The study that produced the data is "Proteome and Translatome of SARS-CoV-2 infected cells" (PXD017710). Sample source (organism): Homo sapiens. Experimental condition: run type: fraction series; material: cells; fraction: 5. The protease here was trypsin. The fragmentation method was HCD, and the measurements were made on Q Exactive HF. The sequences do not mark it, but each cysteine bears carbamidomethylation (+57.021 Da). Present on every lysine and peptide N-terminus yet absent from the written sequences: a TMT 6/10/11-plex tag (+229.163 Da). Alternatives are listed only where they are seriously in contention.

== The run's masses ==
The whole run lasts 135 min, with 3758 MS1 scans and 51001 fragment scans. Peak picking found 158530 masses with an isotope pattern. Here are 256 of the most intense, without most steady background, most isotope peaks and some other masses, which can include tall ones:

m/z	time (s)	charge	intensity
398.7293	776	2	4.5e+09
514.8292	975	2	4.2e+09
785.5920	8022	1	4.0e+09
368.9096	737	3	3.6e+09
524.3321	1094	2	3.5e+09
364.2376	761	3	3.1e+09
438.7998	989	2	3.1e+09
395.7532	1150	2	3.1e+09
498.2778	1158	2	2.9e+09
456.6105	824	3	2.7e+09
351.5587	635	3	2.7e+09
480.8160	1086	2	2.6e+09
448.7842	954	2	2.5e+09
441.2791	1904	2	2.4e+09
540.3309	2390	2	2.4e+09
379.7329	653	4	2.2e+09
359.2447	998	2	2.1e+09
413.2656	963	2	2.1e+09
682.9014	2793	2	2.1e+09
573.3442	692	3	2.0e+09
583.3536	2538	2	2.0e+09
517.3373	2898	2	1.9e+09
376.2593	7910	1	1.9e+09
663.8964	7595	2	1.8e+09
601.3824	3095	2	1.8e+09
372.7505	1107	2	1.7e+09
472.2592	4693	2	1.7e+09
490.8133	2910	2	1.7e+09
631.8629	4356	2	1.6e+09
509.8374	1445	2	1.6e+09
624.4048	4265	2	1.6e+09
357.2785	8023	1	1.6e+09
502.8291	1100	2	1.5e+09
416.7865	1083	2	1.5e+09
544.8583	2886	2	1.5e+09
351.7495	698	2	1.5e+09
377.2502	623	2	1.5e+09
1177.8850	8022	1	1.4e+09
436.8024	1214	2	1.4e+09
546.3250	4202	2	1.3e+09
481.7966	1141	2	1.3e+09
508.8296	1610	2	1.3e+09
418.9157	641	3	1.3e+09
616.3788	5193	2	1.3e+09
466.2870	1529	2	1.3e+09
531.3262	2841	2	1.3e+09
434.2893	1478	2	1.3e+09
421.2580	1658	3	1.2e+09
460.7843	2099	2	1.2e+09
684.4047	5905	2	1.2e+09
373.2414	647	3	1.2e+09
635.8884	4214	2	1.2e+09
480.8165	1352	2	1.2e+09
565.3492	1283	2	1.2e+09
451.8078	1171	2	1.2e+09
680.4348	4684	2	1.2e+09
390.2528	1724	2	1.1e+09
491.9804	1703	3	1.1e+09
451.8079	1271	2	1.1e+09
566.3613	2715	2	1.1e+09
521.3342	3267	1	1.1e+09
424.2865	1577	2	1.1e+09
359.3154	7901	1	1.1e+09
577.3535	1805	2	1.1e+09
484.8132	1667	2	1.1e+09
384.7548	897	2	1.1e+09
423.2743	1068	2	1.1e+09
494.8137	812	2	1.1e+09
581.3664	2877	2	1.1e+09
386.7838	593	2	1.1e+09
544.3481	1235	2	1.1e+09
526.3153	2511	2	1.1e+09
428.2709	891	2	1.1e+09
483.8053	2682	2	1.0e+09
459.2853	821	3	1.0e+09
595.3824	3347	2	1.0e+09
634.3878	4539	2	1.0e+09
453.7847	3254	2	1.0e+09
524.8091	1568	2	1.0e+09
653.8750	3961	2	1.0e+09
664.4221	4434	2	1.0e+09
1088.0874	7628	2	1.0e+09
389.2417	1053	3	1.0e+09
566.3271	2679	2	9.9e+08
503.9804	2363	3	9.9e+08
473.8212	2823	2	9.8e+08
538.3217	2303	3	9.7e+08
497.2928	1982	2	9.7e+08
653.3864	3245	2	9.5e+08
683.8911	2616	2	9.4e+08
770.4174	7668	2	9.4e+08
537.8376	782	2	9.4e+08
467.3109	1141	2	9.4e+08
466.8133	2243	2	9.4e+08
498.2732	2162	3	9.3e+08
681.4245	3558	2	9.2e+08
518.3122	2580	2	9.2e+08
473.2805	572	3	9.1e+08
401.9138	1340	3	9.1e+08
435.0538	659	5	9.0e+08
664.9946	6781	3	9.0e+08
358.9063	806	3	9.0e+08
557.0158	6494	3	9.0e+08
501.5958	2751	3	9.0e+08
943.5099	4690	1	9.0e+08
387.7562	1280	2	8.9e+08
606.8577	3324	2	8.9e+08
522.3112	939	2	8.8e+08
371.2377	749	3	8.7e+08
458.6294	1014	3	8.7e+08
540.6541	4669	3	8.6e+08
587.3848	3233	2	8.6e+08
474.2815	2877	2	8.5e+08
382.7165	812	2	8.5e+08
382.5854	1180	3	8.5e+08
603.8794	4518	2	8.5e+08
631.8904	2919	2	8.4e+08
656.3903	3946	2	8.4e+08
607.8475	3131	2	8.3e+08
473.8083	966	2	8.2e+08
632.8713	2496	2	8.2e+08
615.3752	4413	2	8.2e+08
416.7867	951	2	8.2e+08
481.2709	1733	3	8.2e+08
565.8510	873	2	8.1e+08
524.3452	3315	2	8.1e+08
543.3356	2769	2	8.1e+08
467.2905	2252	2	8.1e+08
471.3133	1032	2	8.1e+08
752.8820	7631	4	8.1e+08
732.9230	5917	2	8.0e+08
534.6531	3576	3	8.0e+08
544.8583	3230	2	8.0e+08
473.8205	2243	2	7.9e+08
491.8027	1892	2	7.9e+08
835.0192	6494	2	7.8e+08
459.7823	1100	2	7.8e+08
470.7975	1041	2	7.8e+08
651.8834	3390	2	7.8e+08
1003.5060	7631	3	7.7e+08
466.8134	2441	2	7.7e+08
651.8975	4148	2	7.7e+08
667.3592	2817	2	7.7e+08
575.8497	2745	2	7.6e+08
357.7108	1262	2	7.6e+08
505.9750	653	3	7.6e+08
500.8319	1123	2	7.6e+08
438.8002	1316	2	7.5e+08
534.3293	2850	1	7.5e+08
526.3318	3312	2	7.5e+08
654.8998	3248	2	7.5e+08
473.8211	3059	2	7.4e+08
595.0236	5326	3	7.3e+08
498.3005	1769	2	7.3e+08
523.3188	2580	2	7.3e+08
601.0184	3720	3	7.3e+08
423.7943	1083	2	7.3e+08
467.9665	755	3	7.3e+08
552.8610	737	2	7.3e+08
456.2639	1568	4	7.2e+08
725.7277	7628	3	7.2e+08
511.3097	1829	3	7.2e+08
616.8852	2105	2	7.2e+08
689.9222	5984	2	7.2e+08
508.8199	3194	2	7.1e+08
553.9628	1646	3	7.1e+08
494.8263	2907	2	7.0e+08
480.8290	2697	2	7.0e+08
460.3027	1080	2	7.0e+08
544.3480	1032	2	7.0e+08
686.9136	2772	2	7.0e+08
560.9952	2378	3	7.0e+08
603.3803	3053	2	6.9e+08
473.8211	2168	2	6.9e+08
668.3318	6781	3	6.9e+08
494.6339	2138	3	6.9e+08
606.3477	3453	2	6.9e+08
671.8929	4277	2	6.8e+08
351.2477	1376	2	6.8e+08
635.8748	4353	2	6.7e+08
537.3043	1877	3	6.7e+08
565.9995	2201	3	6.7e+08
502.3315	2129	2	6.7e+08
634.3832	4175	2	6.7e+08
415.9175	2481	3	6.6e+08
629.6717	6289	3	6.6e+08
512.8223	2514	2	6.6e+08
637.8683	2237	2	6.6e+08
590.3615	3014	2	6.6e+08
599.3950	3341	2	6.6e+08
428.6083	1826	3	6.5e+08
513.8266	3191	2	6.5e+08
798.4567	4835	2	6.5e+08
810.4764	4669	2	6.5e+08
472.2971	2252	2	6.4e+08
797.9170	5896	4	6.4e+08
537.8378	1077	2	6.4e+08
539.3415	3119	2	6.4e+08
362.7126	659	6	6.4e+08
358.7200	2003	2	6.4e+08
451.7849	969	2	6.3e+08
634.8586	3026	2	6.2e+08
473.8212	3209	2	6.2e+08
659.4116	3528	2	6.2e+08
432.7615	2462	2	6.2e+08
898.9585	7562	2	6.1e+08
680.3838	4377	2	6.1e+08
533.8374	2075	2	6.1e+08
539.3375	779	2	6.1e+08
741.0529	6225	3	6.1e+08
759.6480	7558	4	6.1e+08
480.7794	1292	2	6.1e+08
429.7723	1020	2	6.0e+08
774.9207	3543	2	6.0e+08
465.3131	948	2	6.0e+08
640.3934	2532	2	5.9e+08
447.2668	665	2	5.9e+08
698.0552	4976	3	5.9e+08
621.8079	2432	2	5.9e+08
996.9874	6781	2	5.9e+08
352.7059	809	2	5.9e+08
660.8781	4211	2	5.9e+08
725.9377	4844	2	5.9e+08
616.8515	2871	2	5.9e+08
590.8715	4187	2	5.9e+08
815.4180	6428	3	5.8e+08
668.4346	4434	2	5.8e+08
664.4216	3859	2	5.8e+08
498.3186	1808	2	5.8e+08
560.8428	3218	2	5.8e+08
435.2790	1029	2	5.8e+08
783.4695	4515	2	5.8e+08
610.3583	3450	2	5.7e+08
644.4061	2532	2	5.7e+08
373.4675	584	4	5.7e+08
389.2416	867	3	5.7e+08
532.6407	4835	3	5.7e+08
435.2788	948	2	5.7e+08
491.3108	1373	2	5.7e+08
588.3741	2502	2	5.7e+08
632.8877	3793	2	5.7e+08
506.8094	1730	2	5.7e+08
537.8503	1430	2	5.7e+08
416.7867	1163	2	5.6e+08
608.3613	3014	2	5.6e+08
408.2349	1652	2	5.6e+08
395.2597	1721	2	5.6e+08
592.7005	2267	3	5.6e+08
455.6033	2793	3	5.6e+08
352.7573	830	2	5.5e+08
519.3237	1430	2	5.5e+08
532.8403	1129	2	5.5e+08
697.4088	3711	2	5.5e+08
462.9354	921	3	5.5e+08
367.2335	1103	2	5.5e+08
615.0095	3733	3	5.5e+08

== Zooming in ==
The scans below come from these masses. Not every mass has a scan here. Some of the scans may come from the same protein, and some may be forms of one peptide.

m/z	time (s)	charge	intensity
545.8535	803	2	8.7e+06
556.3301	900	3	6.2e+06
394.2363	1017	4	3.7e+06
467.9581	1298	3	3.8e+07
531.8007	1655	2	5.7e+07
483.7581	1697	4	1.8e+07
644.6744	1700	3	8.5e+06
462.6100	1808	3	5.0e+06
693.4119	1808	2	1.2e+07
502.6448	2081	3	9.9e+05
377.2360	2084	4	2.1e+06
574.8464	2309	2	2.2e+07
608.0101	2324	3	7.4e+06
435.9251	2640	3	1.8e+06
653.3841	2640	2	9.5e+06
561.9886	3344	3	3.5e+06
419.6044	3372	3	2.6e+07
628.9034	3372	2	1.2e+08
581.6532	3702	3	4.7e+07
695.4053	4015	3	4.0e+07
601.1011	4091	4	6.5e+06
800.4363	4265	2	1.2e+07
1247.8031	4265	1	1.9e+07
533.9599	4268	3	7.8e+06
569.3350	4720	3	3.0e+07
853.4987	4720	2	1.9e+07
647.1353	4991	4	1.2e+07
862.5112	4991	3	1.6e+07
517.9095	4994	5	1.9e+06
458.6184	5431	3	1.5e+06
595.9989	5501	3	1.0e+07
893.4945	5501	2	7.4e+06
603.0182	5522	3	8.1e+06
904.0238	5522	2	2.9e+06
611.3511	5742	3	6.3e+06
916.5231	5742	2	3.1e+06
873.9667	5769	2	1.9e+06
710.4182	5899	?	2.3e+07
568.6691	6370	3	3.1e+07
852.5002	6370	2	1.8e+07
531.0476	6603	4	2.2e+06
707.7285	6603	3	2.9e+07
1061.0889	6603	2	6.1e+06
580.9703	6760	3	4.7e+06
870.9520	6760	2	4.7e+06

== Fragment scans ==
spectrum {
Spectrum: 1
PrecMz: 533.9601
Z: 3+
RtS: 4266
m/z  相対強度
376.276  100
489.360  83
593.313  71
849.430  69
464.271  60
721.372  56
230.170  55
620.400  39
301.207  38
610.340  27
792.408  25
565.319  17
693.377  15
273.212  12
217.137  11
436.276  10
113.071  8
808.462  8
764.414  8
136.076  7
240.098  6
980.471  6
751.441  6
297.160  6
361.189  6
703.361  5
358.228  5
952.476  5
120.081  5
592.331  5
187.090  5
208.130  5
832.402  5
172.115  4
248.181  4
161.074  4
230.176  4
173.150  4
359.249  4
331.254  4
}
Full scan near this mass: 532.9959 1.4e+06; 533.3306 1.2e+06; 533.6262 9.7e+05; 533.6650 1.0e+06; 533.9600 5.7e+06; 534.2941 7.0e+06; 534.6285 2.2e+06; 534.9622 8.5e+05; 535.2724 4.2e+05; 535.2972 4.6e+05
Potential peptides:
#1 AYEQAGMMLK (99%)
Source protein: Gamma-soluble NSF attachment protein (NAPG, Q99747)
Peaks accounted for: 376.276 y1+; 489.360 y2+; 620.400 y3+; 751.441 y4+; 808.462 y5+; 301.207 b1+; 464.271 b2+; 593.313 b3+; 721.372 b4+; 792.408 b5+; 849.430 b6+; 980.471 b7+; 359.249 y1-NH3+; 703.361 b4-H2O+; 832.402 b6-NH3+; 273.212 a1+; 436.276 a2+; 565.319 a3+; 693.377 a4+; 764.414 a5+; 952.476 a7+; 136.076 Y immonium; 230.170 cleaved tag

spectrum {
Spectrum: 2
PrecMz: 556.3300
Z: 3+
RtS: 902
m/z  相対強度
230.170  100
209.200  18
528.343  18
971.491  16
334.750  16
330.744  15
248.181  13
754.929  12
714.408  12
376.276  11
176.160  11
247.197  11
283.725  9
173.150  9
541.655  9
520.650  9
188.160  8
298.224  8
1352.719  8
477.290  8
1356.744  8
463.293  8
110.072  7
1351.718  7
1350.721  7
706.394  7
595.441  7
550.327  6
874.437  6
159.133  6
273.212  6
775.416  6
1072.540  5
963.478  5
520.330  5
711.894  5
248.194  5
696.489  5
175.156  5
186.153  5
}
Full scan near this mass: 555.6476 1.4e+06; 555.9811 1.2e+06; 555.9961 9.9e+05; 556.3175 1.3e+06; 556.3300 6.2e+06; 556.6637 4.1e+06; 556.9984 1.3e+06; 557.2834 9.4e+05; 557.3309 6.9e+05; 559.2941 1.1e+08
Potential peptides: not identified

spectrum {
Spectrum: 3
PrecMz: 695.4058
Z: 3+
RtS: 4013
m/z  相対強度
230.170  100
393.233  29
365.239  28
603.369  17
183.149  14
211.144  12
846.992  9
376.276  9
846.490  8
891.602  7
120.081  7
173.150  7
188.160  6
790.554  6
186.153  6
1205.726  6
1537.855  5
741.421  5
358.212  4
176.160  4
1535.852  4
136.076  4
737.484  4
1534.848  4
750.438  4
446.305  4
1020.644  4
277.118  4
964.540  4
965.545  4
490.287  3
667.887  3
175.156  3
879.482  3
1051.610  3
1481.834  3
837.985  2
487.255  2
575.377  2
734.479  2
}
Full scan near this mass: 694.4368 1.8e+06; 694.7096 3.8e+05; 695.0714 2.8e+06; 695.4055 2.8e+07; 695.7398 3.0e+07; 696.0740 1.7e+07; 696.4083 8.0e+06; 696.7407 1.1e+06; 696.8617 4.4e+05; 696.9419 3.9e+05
Potential peptides:
#1 YPLFEGQETGKK (99%)
Source protein: Glycine--tRNA ligase (GARS1, P41250)
Peaks accounted for: 376.276 y1+; 790.554 y3+; 891.602 y4+; 446.305 y4++; 1020.644 y5+; 1205.726 y7+; 667.887 y8++; 1481.834 y9+; 741.421 y9++; 846.490 y11++; 393.233 b1+; 490.287 b2+; 603.369 b3+; 750.438 b4+; 879.482 b5+; 837.985 y11-NH3++; 365.239 a1+; 575.377 a3+; 183.149 PL-CO internal; 211.144 PL internal; 277.118 FE internal; 358.212 PLF internal; 487.255 PLFE internal; 120.081 F immonium; 136.076 Y immonium; 230.170 cleaved tag; 846.992 y11++ isotope

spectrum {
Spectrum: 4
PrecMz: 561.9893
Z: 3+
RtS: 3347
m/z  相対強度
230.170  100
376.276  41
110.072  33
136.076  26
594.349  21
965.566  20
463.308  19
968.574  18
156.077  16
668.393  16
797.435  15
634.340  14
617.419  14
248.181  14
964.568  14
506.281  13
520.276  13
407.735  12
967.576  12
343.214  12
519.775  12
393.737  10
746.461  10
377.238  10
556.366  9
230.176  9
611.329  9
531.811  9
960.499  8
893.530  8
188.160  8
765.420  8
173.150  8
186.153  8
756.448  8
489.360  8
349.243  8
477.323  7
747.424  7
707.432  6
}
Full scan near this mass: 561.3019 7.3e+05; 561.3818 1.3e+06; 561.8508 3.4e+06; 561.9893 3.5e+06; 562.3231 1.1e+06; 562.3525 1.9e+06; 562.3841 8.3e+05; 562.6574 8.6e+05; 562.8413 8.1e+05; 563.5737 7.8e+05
Potential peptides:
#1 ALRDEYIMSK (99%)
Source protein: Serine/threonine-protein kinase Chk2 (CHEK2, O96017)
Peaks accounted for: 376.276 y1+; 463.308 y2+; 594.349 y3+; 707.432 y4+; 343.214 b4++; 407.735 b5++; 611.329 b8++; 668.393 b4-NH3+; 797.435 b5-NH3+; 960.499 b6-NH3+; 136.076 Y immonium; 230.170 cleaved tag

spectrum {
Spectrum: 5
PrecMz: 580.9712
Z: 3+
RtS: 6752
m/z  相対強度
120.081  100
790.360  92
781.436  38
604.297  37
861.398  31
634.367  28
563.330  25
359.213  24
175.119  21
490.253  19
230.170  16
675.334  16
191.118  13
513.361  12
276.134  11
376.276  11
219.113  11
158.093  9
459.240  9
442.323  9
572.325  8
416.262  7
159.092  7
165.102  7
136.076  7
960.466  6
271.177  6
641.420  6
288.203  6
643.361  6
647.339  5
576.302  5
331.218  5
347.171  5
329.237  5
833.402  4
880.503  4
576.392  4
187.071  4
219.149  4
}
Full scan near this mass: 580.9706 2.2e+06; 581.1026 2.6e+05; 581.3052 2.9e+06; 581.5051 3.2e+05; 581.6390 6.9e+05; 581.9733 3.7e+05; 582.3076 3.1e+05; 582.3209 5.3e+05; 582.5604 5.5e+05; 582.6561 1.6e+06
Potential peptides:
#1 EMNADAVFAFQLR (99%)
Source protein: Bifunctional 3'-phosphoadenosine 5'-phosphosulfate synthase 2 (PAPSS2, O95340)
Peaks accounted for: 175.119 y1+; 288.203 y2+; 416.262 y3+; 563.330 y4+; 634.367 y5+; 781.436 y6+; 880.503 y7+; 359.213 b1+; 490.253 b2+; 604.297 b3+; 675.334 b4+; 790.360 b5+; 861.398 b6+; 960.466 b7+; 158.093 y1-NH3+; 271.177 y2-NH3+; 331.218 a1+; 576.302 a3+; 647.339 a4+; 833.402 a6+; 187.071 AD internal; 191.118 FA-CO internal; 219.113 FA internal; 276.134 FQ internal; 347.171 AFQ internal; 120.081 F immonium; 230.170 cleaved tag

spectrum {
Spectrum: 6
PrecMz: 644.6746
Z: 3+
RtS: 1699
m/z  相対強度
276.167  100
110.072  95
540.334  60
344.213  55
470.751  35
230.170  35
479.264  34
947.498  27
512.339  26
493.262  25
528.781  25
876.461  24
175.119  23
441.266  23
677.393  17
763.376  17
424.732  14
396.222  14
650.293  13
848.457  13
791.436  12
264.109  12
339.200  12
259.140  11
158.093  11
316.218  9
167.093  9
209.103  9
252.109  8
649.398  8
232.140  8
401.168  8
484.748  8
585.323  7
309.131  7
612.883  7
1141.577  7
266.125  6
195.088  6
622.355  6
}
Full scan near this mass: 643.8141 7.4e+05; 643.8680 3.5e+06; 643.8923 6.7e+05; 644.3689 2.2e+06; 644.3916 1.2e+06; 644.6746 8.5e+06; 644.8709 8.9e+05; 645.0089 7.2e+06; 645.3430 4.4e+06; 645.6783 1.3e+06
Potential peptides:
#1 NPVHNGHALLMQDTR (99%)
Source protein: Bifunctional 3'-phosphoadenosine 5'-phosphosulfate synthase 2 (PAPSS2, O95340)
Peaks accounted for: 175.119 y1+; 276.167 y2+; 650.293 y5+; 763.376 y6+; 876.461 y7+; 947.498 y8+; 1141.577 y10+; 344.213 b1+; 441.266 b2+; 540.334 b3+; 677.393 b4+; 339.200 b4++; 791.436 b5+; 396.222 b5++; 848.457 b6+; 424.732 b6++; 493.262 b7++; 528.781 b8++; 585.323 b9++; 158.093 y1-NH3+; 259.140 y2-NH3+; 484.748 b7-NH3++; 316.218 a1+; 512.339 a3+; 649.398 a4+; 167.093 GH-CO internal; 195.088 GH internal; 209.103 HA internal; 252.109 HN internal; 266.125 GHA internal; 309.131 HNG internal; 110.072 H immonium; 230.170 cleaved tag

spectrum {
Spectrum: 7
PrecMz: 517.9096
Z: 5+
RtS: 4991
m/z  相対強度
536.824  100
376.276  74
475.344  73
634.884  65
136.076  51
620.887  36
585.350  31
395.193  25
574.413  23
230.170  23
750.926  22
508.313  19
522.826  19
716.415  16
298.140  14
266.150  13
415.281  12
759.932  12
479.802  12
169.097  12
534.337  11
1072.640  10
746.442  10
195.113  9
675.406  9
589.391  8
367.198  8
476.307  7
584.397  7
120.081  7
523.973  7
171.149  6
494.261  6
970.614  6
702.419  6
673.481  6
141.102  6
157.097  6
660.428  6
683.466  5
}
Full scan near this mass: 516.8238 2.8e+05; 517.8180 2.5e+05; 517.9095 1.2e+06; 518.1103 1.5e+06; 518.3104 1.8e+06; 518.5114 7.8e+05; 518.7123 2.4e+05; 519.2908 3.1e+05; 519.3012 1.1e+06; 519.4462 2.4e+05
Potential peptides:
#1 KLEEGGPVYSPPAEVVVK (99%)
Source protein: Mitochondrial proton/calcium exchanger protein (LETM1, O95202)
Peaks accounted for: 376.276 y1+; 475.344 y2+; 574.413 y3+; 673.481 y4+; 970.614 y7+; 534.337 y8++; 415.281 b3++; 479.802 b4++; 508.313 b5++; 1072.640 b6+; 536.824 b6++; 585.350 b7++; 634.884 b8++; 716.415 b9++; 759.932 b10++; 750.926 b10-H2O++; 141.102 PA-CO internal; 169.097 PA internal; 195.113 PP internal; 266.150 PPA internal; 298.140 PAE internal; 395.193 PPAE internal; 494.261 PPAEV internal; 136.076 Y immonium; 230.170 cleaved tag

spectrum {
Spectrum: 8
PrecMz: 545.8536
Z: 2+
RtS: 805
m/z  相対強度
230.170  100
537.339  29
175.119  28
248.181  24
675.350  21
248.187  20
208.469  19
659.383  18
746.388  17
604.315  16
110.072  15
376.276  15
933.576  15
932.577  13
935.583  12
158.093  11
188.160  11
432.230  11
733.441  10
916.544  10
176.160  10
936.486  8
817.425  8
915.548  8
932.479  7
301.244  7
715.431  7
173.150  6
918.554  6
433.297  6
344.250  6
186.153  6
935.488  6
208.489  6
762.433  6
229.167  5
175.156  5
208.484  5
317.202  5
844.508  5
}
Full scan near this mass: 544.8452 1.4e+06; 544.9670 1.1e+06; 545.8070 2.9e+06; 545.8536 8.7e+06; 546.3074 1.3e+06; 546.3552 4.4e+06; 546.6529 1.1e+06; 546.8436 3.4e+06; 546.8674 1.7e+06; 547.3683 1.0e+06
Potential peptides: none found

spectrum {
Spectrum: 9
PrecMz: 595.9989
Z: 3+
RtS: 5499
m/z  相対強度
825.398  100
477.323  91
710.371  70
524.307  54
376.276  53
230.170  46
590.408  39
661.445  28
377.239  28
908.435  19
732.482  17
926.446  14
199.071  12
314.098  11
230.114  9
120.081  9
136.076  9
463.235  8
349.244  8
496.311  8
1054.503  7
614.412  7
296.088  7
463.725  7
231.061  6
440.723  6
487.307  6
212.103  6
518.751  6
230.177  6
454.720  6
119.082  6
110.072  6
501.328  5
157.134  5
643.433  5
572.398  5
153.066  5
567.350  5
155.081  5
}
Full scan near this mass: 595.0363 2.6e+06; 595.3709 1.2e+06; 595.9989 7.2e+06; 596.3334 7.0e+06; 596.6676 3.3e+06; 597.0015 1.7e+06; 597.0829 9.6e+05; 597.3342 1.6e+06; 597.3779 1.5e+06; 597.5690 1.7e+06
Potential peptides:
#1 FFADDTQAALTK (99%)
Source protein: E3 UFM1-protein ligase 1 (UFL1, O94874)
Peaks accounted for: 376.276 y1+; 477.323 y2+; 590.408 y3+; 661.445 y4+; 732.482 y5+; 377.239 b1+; 524.307 b2+; 710.371 b4+; 825.398 b5+; 926.446 b6+; 1054.503 b7+; 572.398 y3-H2O+; 643.433 y4-H2O+; 908.435 b6-H2O+; 349.244 a1+; 496.311 a2+; 567.350 a3+; 212.103 TQ-H2O internal; 230.114 TQ internal; 231.061 DD internal; 120.081 F immonium; 230.170 cleaved tag

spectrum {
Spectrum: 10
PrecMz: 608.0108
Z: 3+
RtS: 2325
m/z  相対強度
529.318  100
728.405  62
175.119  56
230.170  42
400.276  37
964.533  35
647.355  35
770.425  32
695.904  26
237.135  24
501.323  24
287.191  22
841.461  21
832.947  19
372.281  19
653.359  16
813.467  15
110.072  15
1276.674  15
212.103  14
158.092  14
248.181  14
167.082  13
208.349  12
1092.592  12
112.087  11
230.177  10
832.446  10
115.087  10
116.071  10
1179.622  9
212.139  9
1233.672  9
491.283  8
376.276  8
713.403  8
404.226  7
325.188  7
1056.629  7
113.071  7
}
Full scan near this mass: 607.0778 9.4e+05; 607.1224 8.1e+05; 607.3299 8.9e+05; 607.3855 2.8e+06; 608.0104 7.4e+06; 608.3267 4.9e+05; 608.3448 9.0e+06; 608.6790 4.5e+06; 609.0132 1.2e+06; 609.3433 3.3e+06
Potential peptides:
#1 GLEPSGAPRPNLTQR (99%)
Source protein: Protein FAM83H (FAM83H, Q6ZRV2)
Peaks accounted for: 175.119 y1+; 404.226 y3+; 728.405 y6+; 491.283 y8++; 647.355 y12++; 287.191 b1+; 400.276 b2+; 529.318 b3+; 713.403 b5+; 770.425 b6+; 841.461 b7+; 653.359 b11++; 158.092 y1-NH3+; 964.533 y8-NH3+; 1092.592 y10-NH3+; 1179.622 y11-NH3+; 1276.674 y12-NH3+; 372.281 a2+; 501.323 a3+; 813.467 a7+; 212.103 PN internal; 325.188 PNL internal; 112.087 R-NH3 immonium; 230.170 cleaved tag

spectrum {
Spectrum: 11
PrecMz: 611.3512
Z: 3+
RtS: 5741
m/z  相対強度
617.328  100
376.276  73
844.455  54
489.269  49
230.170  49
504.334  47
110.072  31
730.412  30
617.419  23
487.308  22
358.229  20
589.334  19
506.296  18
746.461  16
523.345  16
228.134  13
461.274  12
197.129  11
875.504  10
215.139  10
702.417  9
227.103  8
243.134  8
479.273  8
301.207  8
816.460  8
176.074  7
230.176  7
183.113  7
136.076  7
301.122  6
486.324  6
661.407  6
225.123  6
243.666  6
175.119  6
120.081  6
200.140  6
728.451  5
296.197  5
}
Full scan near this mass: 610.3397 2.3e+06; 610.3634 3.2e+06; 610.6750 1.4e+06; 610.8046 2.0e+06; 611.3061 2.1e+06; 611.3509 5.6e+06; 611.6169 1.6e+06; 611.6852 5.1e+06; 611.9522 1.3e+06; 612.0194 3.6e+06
Potential peptides:
#1 AGMQLNLEELQK (99%)
Source protein: Golgin subfamily A member 2 (GOLGA2, Q08379)
Peaks accounted for: 376.276 y1+; 504.334 y2+; 617.419 y3+; 746.461 y4+; 875.504 y5+; 301.207 b1+; 358.229 b2+; 489.269 b3+; 617.328 b4+; 730.412 b5+; 844.455 b6+; 486.324 y2-H2O+; 487.308 y2-NH3+; 728.451 y4-H2O+; 461.274 a3+; 589.334 a4+; 702.417 a5+; 816.460 a6+; 200.140 LN-CO internal; 215.139 LE-CO internal; 225.123 LE-H2O internal; 228.134 LN internal; 243.134 LE internal; 230.170 cleaved tag

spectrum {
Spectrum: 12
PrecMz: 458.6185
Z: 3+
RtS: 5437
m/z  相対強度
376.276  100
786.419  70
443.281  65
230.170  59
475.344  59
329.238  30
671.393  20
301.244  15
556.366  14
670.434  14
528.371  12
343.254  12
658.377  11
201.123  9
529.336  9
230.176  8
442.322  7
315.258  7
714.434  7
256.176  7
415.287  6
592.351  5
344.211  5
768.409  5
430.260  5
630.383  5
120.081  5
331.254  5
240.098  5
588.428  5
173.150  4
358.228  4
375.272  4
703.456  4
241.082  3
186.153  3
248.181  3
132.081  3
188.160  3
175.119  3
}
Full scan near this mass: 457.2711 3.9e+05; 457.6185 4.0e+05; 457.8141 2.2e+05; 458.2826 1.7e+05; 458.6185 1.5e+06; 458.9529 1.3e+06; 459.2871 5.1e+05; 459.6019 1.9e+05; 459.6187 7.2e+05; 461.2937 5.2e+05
Potential peptides:
#1 VNIDDLVK (99%)
Source protein: Mitochondrial proton/calcium exchanger protein (LETM1, O95202)
Peaks accounted for: 376.276 y1+; 475.344 y2+; 588.428 y3+; 703.456 y4+; 329.238 b1+; 443.281 b2+; 556.366 b3+; 671.393 b4+; 786.419 b5+; 768.409 b5-H2O+; 301.244 a1+; 415.287 a2+; 528.371 a3+; 230.170 cleaved tag

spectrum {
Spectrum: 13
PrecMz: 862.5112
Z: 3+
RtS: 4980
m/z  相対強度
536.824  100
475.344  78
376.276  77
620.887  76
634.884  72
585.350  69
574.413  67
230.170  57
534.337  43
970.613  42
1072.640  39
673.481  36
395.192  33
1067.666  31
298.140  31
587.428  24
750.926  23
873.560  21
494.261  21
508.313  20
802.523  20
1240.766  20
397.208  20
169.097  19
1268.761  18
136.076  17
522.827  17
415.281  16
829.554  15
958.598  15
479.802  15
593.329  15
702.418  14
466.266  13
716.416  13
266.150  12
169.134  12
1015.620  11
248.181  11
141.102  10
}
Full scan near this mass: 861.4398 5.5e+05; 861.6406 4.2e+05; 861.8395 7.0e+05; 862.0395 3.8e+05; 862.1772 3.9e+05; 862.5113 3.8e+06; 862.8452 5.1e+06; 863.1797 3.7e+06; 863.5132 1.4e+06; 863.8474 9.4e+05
The same neutral mass as scan 7, at another charge and at about the same time. Shared peaks include scan 7's b8++, b9++, y1+, y2+, y3+, y4+, y7+ and y8++.
Potential peptides:
#1 KLEEGGPVYSPPAEVVVK (99%)
Source protein: Mitochondrial proton/calcium exchanger protein (LETM1, O95202)
Peaks accounted for: 376.276 y1+; 475.344 y2+; 574.413 y3+; 673.481 y4+; 802.523 y5+; 873.560 y6+; 970.613 y7+; 1067.666 y8+; 534.337 y8++; 587.428 b1+; 829.554 b3+; 415.281 b3++; 958.598 b4+; 479.802 b4++; 1015.620 b5+; 508.313 b5++; 1072.640 b6+; 536.824 b6++; 585.350 b7++; 1268.761 b8+; 634.884 b8++; 716.416 b9++; 750.926 b10-H2O++; 1240.766 a8+; 141.102 PA-CO internal; 169.097 PA internal; 266.150 PPA internal; 298.140 PAE internal; 395.192 PPAE internal; 397.208 PAEV internal; 494.261 PPAEV internal; 593.329 PPAEVV internal; 136.076 Y immonium; 230.170 cleaved tag

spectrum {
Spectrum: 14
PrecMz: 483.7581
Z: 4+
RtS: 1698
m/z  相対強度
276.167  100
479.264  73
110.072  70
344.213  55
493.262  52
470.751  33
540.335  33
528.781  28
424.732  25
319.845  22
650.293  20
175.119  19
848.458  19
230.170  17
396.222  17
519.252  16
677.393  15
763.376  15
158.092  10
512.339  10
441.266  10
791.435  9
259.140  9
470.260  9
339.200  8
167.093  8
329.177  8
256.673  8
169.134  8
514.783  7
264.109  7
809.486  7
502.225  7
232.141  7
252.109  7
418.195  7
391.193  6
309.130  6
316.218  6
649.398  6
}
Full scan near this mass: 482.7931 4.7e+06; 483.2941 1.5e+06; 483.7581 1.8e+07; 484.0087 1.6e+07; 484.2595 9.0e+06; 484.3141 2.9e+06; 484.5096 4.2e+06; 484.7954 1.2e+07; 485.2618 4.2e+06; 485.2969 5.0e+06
The same neutral mass as scan 6, at another charge and at about the same time. Shared peaks include scan 6's b6+, b6++, b7++, b8++, y1+, y2+, y5+ and y6+.
Potential peptides:
#1 NPVHNGHALLMQDTR (99%)
Source protein: Bifunctional 3'-phosphoadenosine 5'-phosphosulfate synthase 2 (PAPSS2, O95340)
Peaks accounted for: 175.119 y1+; 276.167 y2+; 391.193 y3+; 519.252 y4+; 650.293 y5+; 763.376 y6+; 344.213 b1+; 441.266 b2+; 540.335 b3+; 677.393 b4+; 339.200 b4++; 791.435 b5+; 396.222 b5++; 848.458 b6+; 424.732 b6++; 493.262 b7++; 329.177 b7+++; 528.781 b8++; 158.092 y1-NH3+; 259.140 y2-NH3+; 502.225 y4-NH3+; 316.218 a1+; 512.339 a3+; 649.398 a4+; 252.109 HN internal; 309.130 HNG internal; 110.072 H immonium; 230.170 cleaved tag

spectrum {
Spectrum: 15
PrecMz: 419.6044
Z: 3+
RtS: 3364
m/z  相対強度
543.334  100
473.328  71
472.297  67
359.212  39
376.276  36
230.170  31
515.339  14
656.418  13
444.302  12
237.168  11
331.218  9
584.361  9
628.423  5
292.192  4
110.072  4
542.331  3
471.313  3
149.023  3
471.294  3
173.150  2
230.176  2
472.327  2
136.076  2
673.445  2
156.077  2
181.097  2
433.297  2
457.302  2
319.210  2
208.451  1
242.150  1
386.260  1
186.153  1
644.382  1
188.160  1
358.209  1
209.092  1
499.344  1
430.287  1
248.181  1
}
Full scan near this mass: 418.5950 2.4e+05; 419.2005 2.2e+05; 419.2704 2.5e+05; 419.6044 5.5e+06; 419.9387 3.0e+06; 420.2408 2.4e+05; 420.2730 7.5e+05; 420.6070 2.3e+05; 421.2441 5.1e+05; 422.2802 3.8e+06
Potential peptides:
#1 ELALQPK (99%)
Source protein: Glycine--tRNA ligase (GARS1, P41250)
Peaks accounted for: 376.276 y1+; 473.328 y2+; 237.168 y2++; 359.212 b1+; 472.297 b2+; 543.334 b3+; 656.418 b4+; 584.361 y3-NH3+; 331.218 a1+; 444.302 a2+; 515.339 a3+; 628.423 a4+; 242.150 LQ internal; 230.170 cleaved tag

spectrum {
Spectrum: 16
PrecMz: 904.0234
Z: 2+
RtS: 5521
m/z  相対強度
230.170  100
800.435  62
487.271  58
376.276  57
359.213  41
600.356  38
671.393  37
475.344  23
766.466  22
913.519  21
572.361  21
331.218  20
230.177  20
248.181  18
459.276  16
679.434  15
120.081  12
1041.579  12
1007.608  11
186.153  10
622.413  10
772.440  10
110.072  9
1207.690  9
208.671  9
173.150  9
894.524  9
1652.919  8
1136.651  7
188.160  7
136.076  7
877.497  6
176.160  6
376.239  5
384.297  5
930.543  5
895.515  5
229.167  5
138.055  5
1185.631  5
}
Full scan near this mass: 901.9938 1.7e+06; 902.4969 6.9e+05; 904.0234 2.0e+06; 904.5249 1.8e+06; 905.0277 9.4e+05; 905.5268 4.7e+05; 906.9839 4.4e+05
Potential peptides:
#1 EQLAELQSGFVK (99%)
Source protein: Golgin subfamily A member 2 (GOLGA2, Q08379)
Peaks accounted for: 376.276 y1+; 475.344 y2+; 622.413 y3+; 679.434 y4+; 766.466 y5+; 894.524 y6+; 1007.608 y7+; 1136.651 y8+; 1207.690 y9+; 359.213 b1+; 487.271 b2+; 600.356 b3+; 671.393 b4+; 800.435 b5+; 913.519 b6+; 1041.579 b7+; 1185.631 b9+; 877.497 y6-NH3+; 331.218 a1+; 459.276 a2+; 572.361 a3+; 772.440 a5+; 895.515 prec-NH3++; 120.081 F immonium; 230.170 cleaved tag

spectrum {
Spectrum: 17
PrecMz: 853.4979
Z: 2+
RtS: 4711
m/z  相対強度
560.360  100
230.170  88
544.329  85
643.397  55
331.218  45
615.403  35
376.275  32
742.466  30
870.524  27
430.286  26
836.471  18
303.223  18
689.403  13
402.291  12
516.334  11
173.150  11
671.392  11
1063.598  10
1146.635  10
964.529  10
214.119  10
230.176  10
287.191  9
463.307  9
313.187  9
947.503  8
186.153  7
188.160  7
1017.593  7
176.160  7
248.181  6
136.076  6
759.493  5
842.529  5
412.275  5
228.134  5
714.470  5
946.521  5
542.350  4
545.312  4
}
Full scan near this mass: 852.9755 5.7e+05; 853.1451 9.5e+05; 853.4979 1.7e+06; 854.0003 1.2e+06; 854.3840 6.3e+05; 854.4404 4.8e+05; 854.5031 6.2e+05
Potential peptides:
#1 TVNVVQFEPSK (99%)
Source protein: Glycine--tRNA ligase (GARS1, P41250)
Peaks accounted for: 376.275 y1+; 463.307 y2+; 560.360 y3+; 689.403 y4+; 836.471 y5+; 964.529 y6+; 1063.598 y7+; 331.218 b1+; 430.286 b2+; 544.329 b3+; 643.397 b4+; 742.466 b5+; 870.524 b6+; 1017.593 b7+; 1146.635 b8+; 542.350 y3-H2O+; 671.392 y4-H2O+; 946.521 y6-H2O+; 947.503 y6-NH3+; 412.275 b2-H2O+; 303.223 a1+; 402.291 a2+; 516.334 a3+; 615.403 a4+; 714.470 a5+; 842.529 a6+; 214.119 VN internal; 228.134 VQ internal; 313.187 VNV internal; 230.170 cleaved tag

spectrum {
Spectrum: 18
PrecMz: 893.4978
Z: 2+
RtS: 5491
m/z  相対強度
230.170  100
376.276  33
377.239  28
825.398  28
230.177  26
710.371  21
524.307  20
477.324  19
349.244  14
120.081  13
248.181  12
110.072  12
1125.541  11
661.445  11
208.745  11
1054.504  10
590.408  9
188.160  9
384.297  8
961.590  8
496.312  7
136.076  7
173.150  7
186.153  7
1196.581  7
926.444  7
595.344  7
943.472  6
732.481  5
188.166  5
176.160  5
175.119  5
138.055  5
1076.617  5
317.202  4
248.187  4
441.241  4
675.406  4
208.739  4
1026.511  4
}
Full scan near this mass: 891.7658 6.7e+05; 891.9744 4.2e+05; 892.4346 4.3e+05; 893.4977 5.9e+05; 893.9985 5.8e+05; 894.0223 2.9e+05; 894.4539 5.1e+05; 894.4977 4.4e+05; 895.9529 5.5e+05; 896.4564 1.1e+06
Same neutral mass as scan 9, in a different charge state and at about the same time. Shared peaks include scan 9's b5+, b6+, b7+, y1+, y2+, y3+, y4+ and y5+.
Potential peptides:
#1 FFADDTQAALTK (99%)
Source protein: E3 UFM1-protein ligase 1 (UFL1, O94874)
Peaks accounted for: 376.276 y1+; 477.324 y2+; 590.408 y3+; 661.445 y4+; 732.481 y5+; 961.590 y7+; 1076.617 y8+; 377.239 b1+; 524.307 b2+; 595.344 b3+; 710.371 b4+; 825.398 b5+; 926.444 b6+; 1054.504 b7+; 1125.541 b8+; 1196.581 b9+; 349.244 a1+; 496.312 a2+; 1026.511 a7+; 120.081 F immonium; 230.170 cleaved tag

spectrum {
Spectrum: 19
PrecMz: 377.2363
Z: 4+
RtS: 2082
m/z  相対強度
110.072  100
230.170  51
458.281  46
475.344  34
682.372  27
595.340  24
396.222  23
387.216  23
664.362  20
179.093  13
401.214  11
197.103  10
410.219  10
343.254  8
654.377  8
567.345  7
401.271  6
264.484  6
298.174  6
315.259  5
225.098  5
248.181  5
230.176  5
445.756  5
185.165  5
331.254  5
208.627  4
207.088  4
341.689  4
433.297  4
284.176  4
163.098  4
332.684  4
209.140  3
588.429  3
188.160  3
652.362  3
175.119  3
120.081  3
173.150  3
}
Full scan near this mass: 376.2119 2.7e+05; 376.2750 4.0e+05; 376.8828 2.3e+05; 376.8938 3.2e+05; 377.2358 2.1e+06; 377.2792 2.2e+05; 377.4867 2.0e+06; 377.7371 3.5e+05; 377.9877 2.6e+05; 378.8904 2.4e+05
Potential peptides:
#1 IDHSHVLVK (99%)
Source protein: Up-regulator of cell proliferation (URGCP, Q8TCY9)
Peaks accounted for: 475.344 y2+; 588.429 y3+; 343.254 b1+; 458.281 b2+; 595.340 b3+; 298.174 b3++; 682.372 b4+; 341.689 b4++; 410.219 b5++; 664.362 b4-H2O+; 332.684 b4-H2O++; 401.214 b5-H2O++; 315.259 a1+; 567.345 a3+; 654.377 a4+; 197.103 HS-CO internal; 207.088 HS-H2O internal; 225.098 HS internal; 110.072 H immonium; 230.170 cleaved tag

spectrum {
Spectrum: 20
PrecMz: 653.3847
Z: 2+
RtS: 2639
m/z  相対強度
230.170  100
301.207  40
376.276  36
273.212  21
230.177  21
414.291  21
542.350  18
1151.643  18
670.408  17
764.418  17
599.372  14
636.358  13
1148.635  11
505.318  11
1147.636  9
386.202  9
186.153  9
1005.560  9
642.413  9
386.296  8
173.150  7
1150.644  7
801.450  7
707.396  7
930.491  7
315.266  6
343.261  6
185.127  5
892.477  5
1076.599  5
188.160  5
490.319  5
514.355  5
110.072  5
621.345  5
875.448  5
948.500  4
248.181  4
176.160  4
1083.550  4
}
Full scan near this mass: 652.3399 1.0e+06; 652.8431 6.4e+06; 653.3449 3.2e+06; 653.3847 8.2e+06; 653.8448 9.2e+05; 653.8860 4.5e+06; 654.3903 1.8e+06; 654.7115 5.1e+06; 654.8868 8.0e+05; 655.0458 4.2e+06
Potential peptides:
#1 ALQGAMEK (99%)
Source protein: Golgin subfamily A member 2 (GOLGA2, Q08379)
Peaks accounted for: 376.276 y1+; 505.318 y2+; 636.358 y3+; 707.396 y4+; 764.418 y5+; 892.477 y6+; 1005.560 y7+; 301.207 b1+; 414.291 b2+; 542.350 b3+; 599.372 b4+; 670.408 b5+; 801.450 b6+; 930.491 b7+; 875.448 y6-NH3+; 273.212 a1+; 386.296 a2+; 514.355 a3+; 642.413 a5+; 230.170 cleaved tag

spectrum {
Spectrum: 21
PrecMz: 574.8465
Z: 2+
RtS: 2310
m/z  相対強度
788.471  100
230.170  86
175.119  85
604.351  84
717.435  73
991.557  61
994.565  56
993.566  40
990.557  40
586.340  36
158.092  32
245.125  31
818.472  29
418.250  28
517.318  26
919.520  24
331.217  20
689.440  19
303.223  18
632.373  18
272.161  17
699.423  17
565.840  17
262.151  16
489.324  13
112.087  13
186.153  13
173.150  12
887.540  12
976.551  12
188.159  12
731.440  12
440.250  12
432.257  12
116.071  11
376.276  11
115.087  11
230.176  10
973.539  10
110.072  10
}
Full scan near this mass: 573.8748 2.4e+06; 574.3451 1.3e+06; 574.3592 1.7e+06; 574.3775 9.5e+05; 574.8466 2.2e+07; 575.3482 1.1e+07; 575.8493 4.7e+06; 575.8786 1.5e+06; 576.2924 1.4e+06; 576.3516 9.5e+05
Potential peptides:
#1 TSVSLAVSR (99%)
Source protein: AP-2 complex subunit alpha-2 (AP2A2, O94973)
Peaks accounted for: 175.119 y1+; 262.151 y2+; 432.257 y4+; 632.373 y6+; 731.440 y7+; 818.472 y8+; 331.217 b1+; 418.250 b2+; 517.318 b3+; 604.351 b4+; 717.435 b5+; 788.471 b6+; 887.540 b7+; 158.092 y1-NH3+; 245.125 y2-NH3+; 586.340 b4-H2O+; 699.423 b5-H2O+; 303.223 a1+; 489.324 a3+; 689.440 a5+; 565.840 prec-H2O++; 272.161 SLA internal; 112.087 R-NH3 immonium; 230.170 cleaved tag

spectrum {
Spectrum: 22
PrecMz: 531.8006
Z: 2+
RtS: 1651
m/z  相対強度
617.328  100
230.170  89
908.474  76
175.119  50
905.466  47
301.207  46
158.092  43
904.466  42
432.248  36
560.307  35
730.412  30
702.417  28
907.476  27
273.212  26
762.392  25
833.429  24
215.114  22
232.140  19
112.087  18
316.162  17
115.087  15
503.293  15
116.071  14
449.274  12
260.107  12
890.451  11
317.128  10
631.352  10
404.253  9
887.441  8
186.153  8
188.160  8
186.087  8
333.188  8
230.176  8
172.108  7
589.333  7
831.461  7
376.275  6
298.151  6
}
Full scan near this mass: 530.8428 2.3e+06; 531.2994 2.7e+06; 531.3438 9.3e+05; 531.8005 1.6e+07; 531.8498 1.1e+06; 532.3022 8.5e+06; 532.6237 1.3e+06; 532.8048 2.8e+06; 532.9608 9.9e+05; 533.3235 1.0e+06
Potential peptides:
#1 AMQGLTGR (99%)
Source protein: Splicing factor U2AF 65 kDa subunit (U2AF2, P26368)
Peaks accounted for: 175.119 y1+; 232.140 y2+; 333.188 y3+; 503.293 y5+; 631.352 y6+; 762.392 y7+; 301.207 b1+; 432.248 b2+; 560.307 b3+; 617.328 b4+; 730.412 b5+; 831.461 b6+; 158.092 y1-NH3+; 215.114 y2-NH3+; 316.162 y3-NH3+; 273.212 a1+; 404.253 a2+; 589.333 a4+; 702.417 a5+; 186.087 QG internal; 260.107 MQ internal; 317.128 MQG internal; 112.087 R-NH3 immonium; 230.170 cleaved tag

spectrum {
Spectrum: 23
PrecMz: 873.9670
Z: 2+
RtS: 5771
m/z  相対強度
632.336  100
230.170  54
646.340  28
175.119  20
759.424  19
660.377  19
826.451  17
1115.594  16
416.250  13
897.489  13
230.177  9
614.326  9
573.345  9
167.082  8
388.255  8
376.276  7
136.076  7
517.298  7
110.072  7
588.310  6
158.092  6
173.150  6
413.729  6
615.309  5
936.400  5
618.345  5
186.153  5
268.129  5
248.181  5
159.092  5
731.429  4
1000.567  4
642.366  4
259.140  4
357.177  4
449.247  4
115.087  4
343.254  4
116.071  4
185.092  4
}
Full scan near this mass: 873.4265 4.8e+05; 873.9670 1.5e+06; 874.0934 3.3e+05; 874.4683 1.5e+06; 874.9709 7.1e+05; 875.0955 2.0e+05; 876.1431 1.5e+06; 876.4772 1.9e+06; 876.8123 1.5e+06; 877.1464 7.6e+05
Potential peptides:
#1 WTELLQDPSTATR (99%)
Source protein: Syntaxin-6 (STX6, O43752)
Peaks accounted for: 175.119 y1+; 632.336 y6+; 416.250 b1+; 517.298 b2+; 646.340 b3+; 759.424 b4+; 1000.567 b6+; 1115.594 b7+; 158.092 y1-NH3+; 259.140 y2-NH3+; 614.326 y6-H2O+; 615.309 y6-NH3+; 388.255 a1+; 618.345 a3+; 731.429 a4+; 167.082 PS-H2O internal; 185.092 PS internal; 357.177 LQD internal; 159.092 W immonium; 230.170 cleaved tag

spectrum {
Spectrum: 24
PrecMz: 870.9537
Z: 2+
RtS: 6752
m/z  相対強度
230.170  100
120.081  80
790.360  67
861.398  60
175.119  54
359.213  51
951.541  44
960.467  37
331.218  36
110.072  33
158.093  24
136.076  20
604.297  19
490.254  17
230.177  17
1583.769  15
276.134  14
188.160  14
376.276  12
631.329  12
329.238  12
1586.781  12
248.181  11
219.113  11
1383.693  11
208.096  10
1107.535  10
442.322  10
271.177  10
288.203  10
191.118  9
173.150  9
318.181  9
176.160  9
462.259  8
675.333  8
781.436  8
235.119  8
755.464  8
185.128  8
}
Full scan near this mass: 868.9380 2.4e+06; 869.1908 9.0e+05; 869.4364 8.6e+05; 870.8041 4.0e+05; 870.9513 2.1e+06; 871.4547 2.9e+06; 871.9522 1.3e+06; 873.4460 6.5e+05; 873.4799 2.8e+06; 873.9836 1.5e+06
Same neutral mass as scan 5, in a different charge state and at about the same time. Recurring here: that scan's b3+, b4+, b5+, b6+, b7+, y1+, y2+ and y6+.
Potential peptides:
#1 EMNADAVFAFQLR (99%)
Source protein: Bifunctional 3'-phosphoadenosine 5'-phosphosulfate synthase 2 (PAPSS2, O95340)
Peaks accounted for: 175.119 y1+; 288.203 y2+; 781.436 y6+; 951.541 y8+; 359.213 b1+; 490.254 b2+; 604.297 b3+; 675.333 b4+; 790.360 b5+; 861.398 b6+; 960.467 b7+; 1107.535 b8+; 158.093 y1-NH3+; 271.177 y2-NH3+; 331.218 a1+; 462.259 a2+; 191.118 FA-CO internal; 219.113 FA internal; 276.134 FQ internal; 318.181 AVF internal; 120.081 F immonium; 230.170 cleaved tag

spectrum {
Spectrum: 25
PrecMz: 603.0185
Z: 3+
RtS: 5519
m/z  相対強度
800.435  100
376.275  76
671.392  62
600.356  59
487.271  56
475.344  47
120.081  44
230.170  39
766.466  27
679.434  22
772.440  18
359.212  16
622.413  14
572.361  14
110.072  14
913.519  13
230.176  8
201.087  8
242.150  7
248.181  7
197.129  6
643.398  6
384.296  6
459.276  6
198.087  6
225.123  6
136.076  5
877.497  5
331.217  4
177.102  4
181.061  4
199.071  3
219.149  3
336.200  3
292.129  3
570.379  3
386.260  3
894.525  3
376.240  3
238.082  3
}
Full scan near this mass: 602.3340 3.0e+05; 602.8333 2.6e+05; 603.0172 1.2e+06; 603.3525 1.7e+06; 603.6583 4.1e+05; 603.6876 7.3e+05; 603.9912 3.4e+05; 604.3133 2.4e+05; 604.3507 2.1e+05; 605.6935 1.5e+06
Same neutral mass as scan 16, in a different charge state and at about the same time. Recurring here: scan 16's b5+, b6+, y1+, y2+, y3+, y4+, y5+ and y6+.
Potential peptides:
#1 EQLAELQSGFVK (99%)
Source protein: Golgin subfamily A member 2 (GOLGA2, Q08379)
Peaks accounted for: 376.275 y1+; 475.344 y2+; 622.413 y3+; 679.434 y4+; 766.466 y5+; 894.525 y6+; 359.212 b1+; 487.271 b2+; 600.356 b3+; 671.392 b4+; 800.435 b5+; 913.519 b6+; 877.497 y6-NH3+; 331.217 a1+; 459.276 a2+; 572.361 a3+; 643.398 a4+; 772.440 a5+; 201.087 AE internal; 242.150 QL internal; 292.129 SGF internal; 120.081 F immonium; 230.170 cleaved tag

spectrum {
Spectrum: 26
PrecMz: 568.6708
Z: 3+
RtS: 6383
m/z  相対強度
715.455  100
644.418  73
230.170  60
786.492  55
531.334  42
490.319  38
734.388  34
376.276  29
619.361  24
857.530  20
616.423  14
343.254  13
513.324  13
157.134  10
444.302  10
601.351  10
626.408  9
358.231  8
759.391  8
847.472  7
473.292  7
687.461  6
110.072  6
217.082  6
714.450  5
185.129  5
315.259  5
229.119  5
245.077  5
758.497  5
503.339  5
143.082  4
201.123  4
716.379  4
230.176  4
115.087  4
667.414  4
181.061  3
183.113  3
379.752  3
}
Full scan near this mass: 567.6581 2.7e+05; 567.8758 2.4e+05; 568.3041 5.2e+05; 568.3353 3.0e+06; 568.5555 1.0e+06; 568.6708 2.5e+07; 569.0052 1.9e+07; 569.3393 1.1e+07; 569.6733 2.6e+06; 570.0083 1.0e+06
Potential peptides:
#1 LTSLAAALDENK (99%)
Source protein: Mitochondrial proton/calcium exchanger protein (LETM1, O95202)
Peaks accounted for: 376.276 y1+; 490.319 y2+; 619.361 y3+; 734.388 y4+; 847.472 y5+; 343.254 b1+; 444.302 b2+; 531.334 b3+; 644.418 b4+; 715.455 b5+; 786.492 b6+; 857.530 b7+; 473.292 y2-NH3+; 601.351 y3-H2O+; 716.379 y4-H2O+; 513.324 b3-H2O+; 626.408 b4-H2O+; 315.259 a1+; 503.339 a3+; 616.423 a4+; 687.461 a5+; 758.497 a6+; 115.087 AA-CO internal; 143.082 AA internal; 157.134 LA-CO internal; 183.113 SL-H2O internal; 185.129 LA internal; 201.123 SL internal; 217.082 DE-CO internal; 229.119 LD internal; 245.077 DE internal; 230.170 cleaved tag

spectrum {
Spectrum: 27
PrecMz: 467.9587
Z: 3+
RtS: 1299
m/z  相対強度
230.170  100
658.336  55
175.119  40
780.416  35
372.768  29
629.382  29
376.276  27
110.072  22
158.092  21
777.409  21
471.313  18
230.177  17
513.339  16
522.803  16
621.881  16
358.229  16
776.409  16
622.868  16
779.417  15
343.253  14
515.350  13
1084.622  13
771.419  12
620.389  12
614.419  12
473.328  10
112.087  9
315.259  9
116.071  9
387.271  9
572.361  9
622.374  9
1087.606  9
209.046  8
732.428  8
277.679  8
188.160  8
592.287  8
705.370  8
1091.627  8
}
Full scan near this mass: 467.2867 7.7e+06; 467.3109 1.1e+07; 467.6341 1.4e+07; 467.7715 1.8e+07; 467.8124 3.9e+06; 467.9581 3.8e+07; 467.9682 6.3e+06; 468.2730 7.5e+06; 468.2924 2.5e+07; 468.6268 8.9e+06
Potential peptides:
#1 QQGDLVRK (75%)
Source protein: Glycine--tRNA ligase (GARS1, P41250), if the peptide is right
Peaks accounted for: 376.276 y1+; 372.768 y4++; 358.229 b1+; 658.336 b4+; 771.419 b5+; 515.350 y2-NH3+; 614.419 y3-NH3+; 112.087 R-NH3 immonium; 230.170 cleaved tag

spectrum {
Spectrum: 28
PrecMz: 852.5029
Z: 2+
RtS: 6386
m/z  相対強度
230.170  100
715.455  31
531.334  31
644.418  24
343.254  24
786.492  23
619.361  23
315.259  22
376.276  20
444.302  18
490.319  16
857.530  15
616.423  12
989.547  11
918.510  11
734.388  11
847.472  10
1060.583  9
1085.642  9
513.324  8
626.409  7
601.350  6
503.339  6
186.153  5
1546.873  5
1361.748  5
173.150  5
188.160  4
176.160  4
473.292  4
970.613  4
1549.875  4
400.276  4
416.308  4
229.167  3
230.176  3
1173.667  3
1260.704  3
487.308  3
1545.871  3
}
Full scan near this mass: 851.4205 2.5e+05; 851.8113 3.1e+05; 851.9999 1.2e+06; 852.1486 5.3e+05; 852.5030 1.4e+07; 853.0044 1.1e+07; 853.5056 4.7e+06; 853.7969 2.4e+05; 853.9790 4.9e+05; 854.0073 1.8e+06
The same neutral mass as scan 26, at another charge and at about the same time. Shared peaks include scan 26's b5+, b6+, b7+, y1+, y2+, y3+, y4+ and y5+.
Potential peptides:
#1 LTSLAAALDENK (99%)
Source protein: Mitochondrial proton/calcium exchanger protein (LETM1, O95202)
Peaks accounted for: 376.276 y1+; 490.319 y2+; 619.361 y3+; 734.388 y4+; 847.472 y5+; 918.510 y6+; 989.547 y7+; 1060.583 y8+; 1173.667 y9+; 1260.704 y10+; 1361.748 y11+; 343.254 b1+; 444.302 b2+; 531.334 b3+; 644.418 b4+; 715.455 b5+; 786.492 b6+; 857.530 b7+; 970.613 b8+; 1085.642 b9+; 473.292 y2-NH3+; 601.350 y3-H2O+; 513.324 b3-H2O+; 626.409 b4-H2O+; 315.259 a1+; 416.308 a2+; 503.339 a3+; 616.423 a4+; 230.170 cleaved tag

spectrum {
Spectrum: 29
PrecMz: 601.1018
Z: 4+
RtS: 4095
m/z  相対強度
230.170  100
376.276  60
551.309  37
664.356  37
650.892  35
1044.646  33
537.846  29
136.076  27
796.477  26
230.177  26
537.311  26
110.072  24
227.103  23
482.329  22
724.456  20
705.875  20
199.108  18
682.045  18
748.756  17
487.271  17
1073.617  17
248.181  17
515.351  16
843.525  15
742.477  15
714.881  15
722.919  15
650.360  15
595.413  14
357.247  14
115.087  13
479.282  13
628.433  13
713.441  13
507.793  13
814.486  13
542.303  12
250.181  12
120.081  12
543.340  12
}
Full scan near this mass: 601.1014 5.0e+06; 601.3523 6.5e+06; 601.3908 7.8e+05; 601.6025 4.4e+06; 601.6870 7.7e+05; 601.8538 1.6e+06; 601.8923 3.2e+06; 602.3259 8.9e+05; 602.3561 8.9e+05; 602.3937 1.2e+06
Potential peptides:
#1 LRLESEGSPETLTNLRK (90%)
Source protein: Very-long-chain (3R)-3-hydroxyacyl-CoA dehydratase 3 (HACD3, Q9P035)
Peaks accounted for: 376.276 y1+; 537.846 y7++; 650.892 y9++; 722.919 y11++; 250.181 b2++; 479.282 b6++; 507.793 b7++; 551.309 b8++; 664.356 b10++; 714.881 b11++; 515.351 y2-NH3+; 628.433 y3-NH3+; 742.477 y4-NH3+; 843.525 y5-NH3+; 482.329 b2-NH3+; 595.413 b3-NH3+; 724.456 b4-NH3+; 542.303 b8-H2O++; 705.875 b11-H2O++; 199.108 PE-CO internal; 227.103 PE internal; 230.170 cleaved tag

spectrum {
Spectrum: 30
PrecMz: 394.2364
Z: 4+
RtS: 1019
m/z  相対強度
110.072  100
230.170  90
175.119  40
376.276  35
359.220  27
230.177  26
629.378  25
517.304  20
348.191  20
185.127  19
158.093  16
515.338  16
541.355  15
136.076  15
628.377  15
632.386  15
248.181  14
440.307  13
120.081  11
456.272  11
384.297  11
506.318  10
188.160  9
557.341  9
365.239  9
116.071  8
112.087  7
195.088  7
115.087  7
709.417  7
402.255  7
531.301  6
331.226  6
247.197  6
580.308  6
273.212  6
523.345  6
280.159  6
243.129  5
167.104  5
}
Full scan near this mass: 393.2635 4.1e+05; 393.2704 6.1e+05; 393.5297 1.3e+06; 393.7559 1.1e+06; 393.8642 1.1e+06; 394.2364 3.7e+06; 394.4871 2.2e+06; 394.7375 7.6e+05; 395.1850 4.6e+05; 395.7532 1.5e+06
Potential peptides:
#1 YIVNRGEHK (90%)
Source protein: STE20/SPS1-related proline-alanine-rich protein kinase (STK39, Q9UEW8)
Peaks accounted for: 376.276 y1+; 506.318 b2+; 531.301 b7++; 365.239 a1+; 110.072 H immonium; 112.087 R-NH3 immonium; 136.076 Y immonium; 230.170 cleaved tag

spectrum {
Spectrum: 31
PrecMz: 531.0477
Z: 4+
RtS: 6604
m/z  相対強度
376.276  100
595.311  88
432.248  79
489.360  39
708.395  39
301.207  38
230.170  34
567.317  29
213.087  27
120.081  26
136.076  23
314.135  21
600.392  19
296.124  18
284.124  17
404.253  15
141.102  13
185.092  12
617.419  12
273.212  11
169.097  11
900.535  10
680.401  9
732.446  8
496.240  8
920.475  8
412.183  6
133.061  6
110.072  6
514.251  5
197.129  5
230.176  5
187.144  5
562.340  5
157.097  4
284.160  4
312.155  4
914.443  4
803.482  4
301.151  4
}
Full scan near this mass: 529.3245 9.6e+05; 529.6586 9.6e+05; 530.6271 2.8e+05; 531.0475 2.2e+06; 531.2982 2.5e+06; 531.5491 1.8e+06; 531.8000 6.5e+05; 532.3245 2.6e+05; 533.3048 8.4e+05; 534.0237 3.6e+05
Potential peptides:
#1 AMYLPDTLSPADQLK (99%)
Source protein: Mitochondrial proton/calcium exchanger protein (LETM1, O95202)
Peaks accounted for: 376.276 y1+; 489.360 y2+; 617.419 y3+; 732.446 y4+; 803.482 y5+; 900.535 y6+; 301.207 b1+; 432.248 b2+; 595.311 b3+; 708.395 b4+; 920.475 b6+; 600.392 y3-NH3+; 273.212 a1+; 404.253 a2+; 567.317 a3+; 680.401 a4+; 141.102 PA-CO internal; 157.097 SP-CO internal; 169.097 PA internal; 185.092 SP internal; 213.087 PD internal; 284.124 PAD internal; 296.124 PDT-H2O internal; 314.135 PDT internal; 412.183 PADQ internal; 514.251 PDTLS internal; 136.076 Y immonium; 230.170 cleaved tag

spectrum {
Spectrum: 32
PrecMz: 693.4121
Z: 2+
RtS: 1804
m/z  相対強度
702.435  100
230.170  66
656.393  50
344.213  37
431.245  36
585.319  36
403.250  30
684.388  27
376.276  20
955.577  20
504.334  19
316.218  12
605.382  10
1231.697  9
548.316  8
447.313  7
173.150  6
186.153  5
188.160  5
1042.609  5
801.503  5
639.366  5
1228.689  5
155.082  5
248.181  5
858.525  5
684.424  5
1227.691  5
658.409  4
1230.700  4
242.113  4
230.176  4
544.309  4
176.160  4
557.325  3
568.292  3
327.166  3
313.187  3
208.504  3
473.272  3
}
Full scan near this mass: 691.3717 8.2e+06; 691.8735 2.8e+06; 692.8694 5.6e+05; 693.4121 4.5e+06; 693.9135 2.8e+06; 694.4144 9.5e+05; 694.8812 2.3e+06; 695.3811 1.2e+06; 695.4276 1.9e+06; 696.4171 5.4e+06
Potential peptides:
#1 NSPGVPTGAK (99%)
Source protein: Golgin subfamily A member 2 (GOLGA2, Q08379)
Peaks accounted for: 376.276 y1+; 447.313 y2+; 504.334 y3+; 605.382 y4+; 702.435 y5+; 801.503 y6+; 858.525 y7+; 955.577 y8+; 1042.609 y9+; 344.213 b1+; 431.245 b2+; 585.319 b4+; 684.388 b5+; 684.424 y5-H2O+; 568.292 b4-NH3+; 316.218 a1+; 403.250 a2+; 557.325 a4+; 656.393 a5+; 155.082 PG internal; 242.113 SPG internal; 327.166 PTGA internal; 230.170 cleaved tag

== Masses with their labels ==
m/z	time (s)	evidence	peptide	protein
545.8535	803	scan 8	unknown	-
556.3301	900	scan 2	unknown	-
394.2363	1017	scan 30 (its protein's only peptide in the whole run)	YIVNRGEHK	STK39 (rests on one peptide)
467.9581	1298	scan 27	QQGDLVRK (uncertain)	GARS1, if the peptide is right
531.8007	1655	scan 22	AMQGLTGR	U2AF2
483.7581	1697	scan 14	NPVHNGHALLMQDTR	PAPSS2
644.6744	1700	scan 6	NPVHNGHALLMQDTR	PAPSS2
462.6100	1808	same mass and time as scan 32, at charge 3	NSPGVPTGAK	GOLGA2
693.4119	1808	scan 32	NSPGVPTGAK	GOLGA2
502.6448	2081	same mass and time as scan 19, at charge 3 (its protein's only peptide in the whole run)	IDHSHVLVK	URGCP (rests on one peptide)
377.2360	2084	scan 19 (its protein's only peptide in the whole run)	IDHSHVLVK	URGCP (rests on one peptide)
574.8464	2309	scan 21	TSVSLAVSR	AP2A2
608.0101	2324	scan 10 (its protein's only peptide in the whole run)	GLEPSGAPRPNLTQR	FAM83H (rests on one peptide)
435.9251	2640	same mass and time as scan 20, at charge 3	ALQGAMEK	GOLGA2
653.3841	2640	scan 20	ALQGAMEK	GOLGA2
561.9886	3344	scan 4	ALRDEYIMSK	CHEK2
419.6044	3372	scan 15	ELALQPK	GARS1
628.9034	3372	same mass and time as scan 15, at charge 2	ELALQPK	GARS1
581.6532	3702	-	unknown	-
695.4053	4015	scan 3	YPLFEGQETGKK	GARS1
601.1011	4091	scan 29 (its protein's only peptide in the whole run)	LRLESEGSPETLTNLRK	HACD3 (rests on one peptide)
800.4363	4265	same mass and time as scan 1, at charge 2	AYEQAGMMLK	NAPG
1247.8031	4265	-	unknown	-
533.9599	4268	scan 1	AYEQAGMMLK	NAPG
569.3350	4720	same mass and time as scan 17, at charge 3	TVNVVQFEPSK	GARS1
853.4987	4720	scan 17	TVNVVQFEPSK	GARS1
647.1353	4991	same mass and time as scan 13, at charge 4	KLEEGGPVYSPPAEVVVK	LETM1
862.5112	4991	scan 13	KLEEGGPVYSPPAEVVVK	LETM1
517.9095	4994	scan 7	KLEEGGPVYSPPAEVVVK	LETM1
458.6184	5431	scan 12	VNIDDLVK	LETM1
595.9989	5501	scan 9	FFADDTQAALTK	UFL1
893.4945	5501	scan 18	FFADDTQAALTK	UFL1
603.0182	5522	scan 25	EQLAELQSGFVK	GOLGA2
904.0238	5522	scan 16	EQLAELQSGFVK	GOLGA2
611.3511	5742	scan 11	AGMQLNLEELQK	GOLGA2
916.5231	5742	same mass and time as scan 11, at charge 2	AGMQLNLEELQK	GOLGA2
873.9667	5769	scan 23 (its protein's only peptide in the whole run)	WTELLQDPSTATR	STX6 (rests on one peptide)
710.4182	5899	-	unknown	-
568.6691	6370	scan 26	LTSLAAALDENK	LETM1
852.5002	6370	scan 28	LTSLAAALDENK	LETM1
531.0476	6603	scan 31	AMYLPDTLSPADQLK	LETM1
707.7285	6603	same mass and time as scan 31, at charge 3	AMYLPDTLSPADQLK	LETM1
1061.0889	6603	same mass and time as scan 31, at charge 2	AMYLPDTLSPADQLK	LETM1
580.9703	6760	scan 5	EMNADAVFAFQLR	PAPSS2
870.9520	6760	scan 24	EMNADAVFAFQLR	PAPSS2

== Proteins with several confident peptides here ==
- Scans 3, 15 and 17: 3 peptides of Glycine--tRNA ligase (GARS1, P41250). These scans cover residues 109-115, 491-501 and 723-734 of its 739 residues. Scan 27 may belong here too.
- Scans 5, 6, 14 and 24: 2 peptides of Bifunctional 3'-phosphoadenosine 5'-phosphosulfate synthase 2 (PAPSS2, O95340). These scans cover residues 399-426 of its 614 residues.
- Scans 7, 12, 13, 26, 28 and 31: 4 peptides of Mitochondrial proton/calcium exchanger protein (LETM1, O95202). These scans cover residues 133-150, 420-434, 668-679 and 683-690 of its 739 residues.
- Scans 11, 16, 20, 25 and 32: 4 peptides of Golgin subfamily A member 2 (GOLGA2, Q08379). These scans cover residues 36-45, 329-340, 547-558 and 800-807 of its 1002 residues.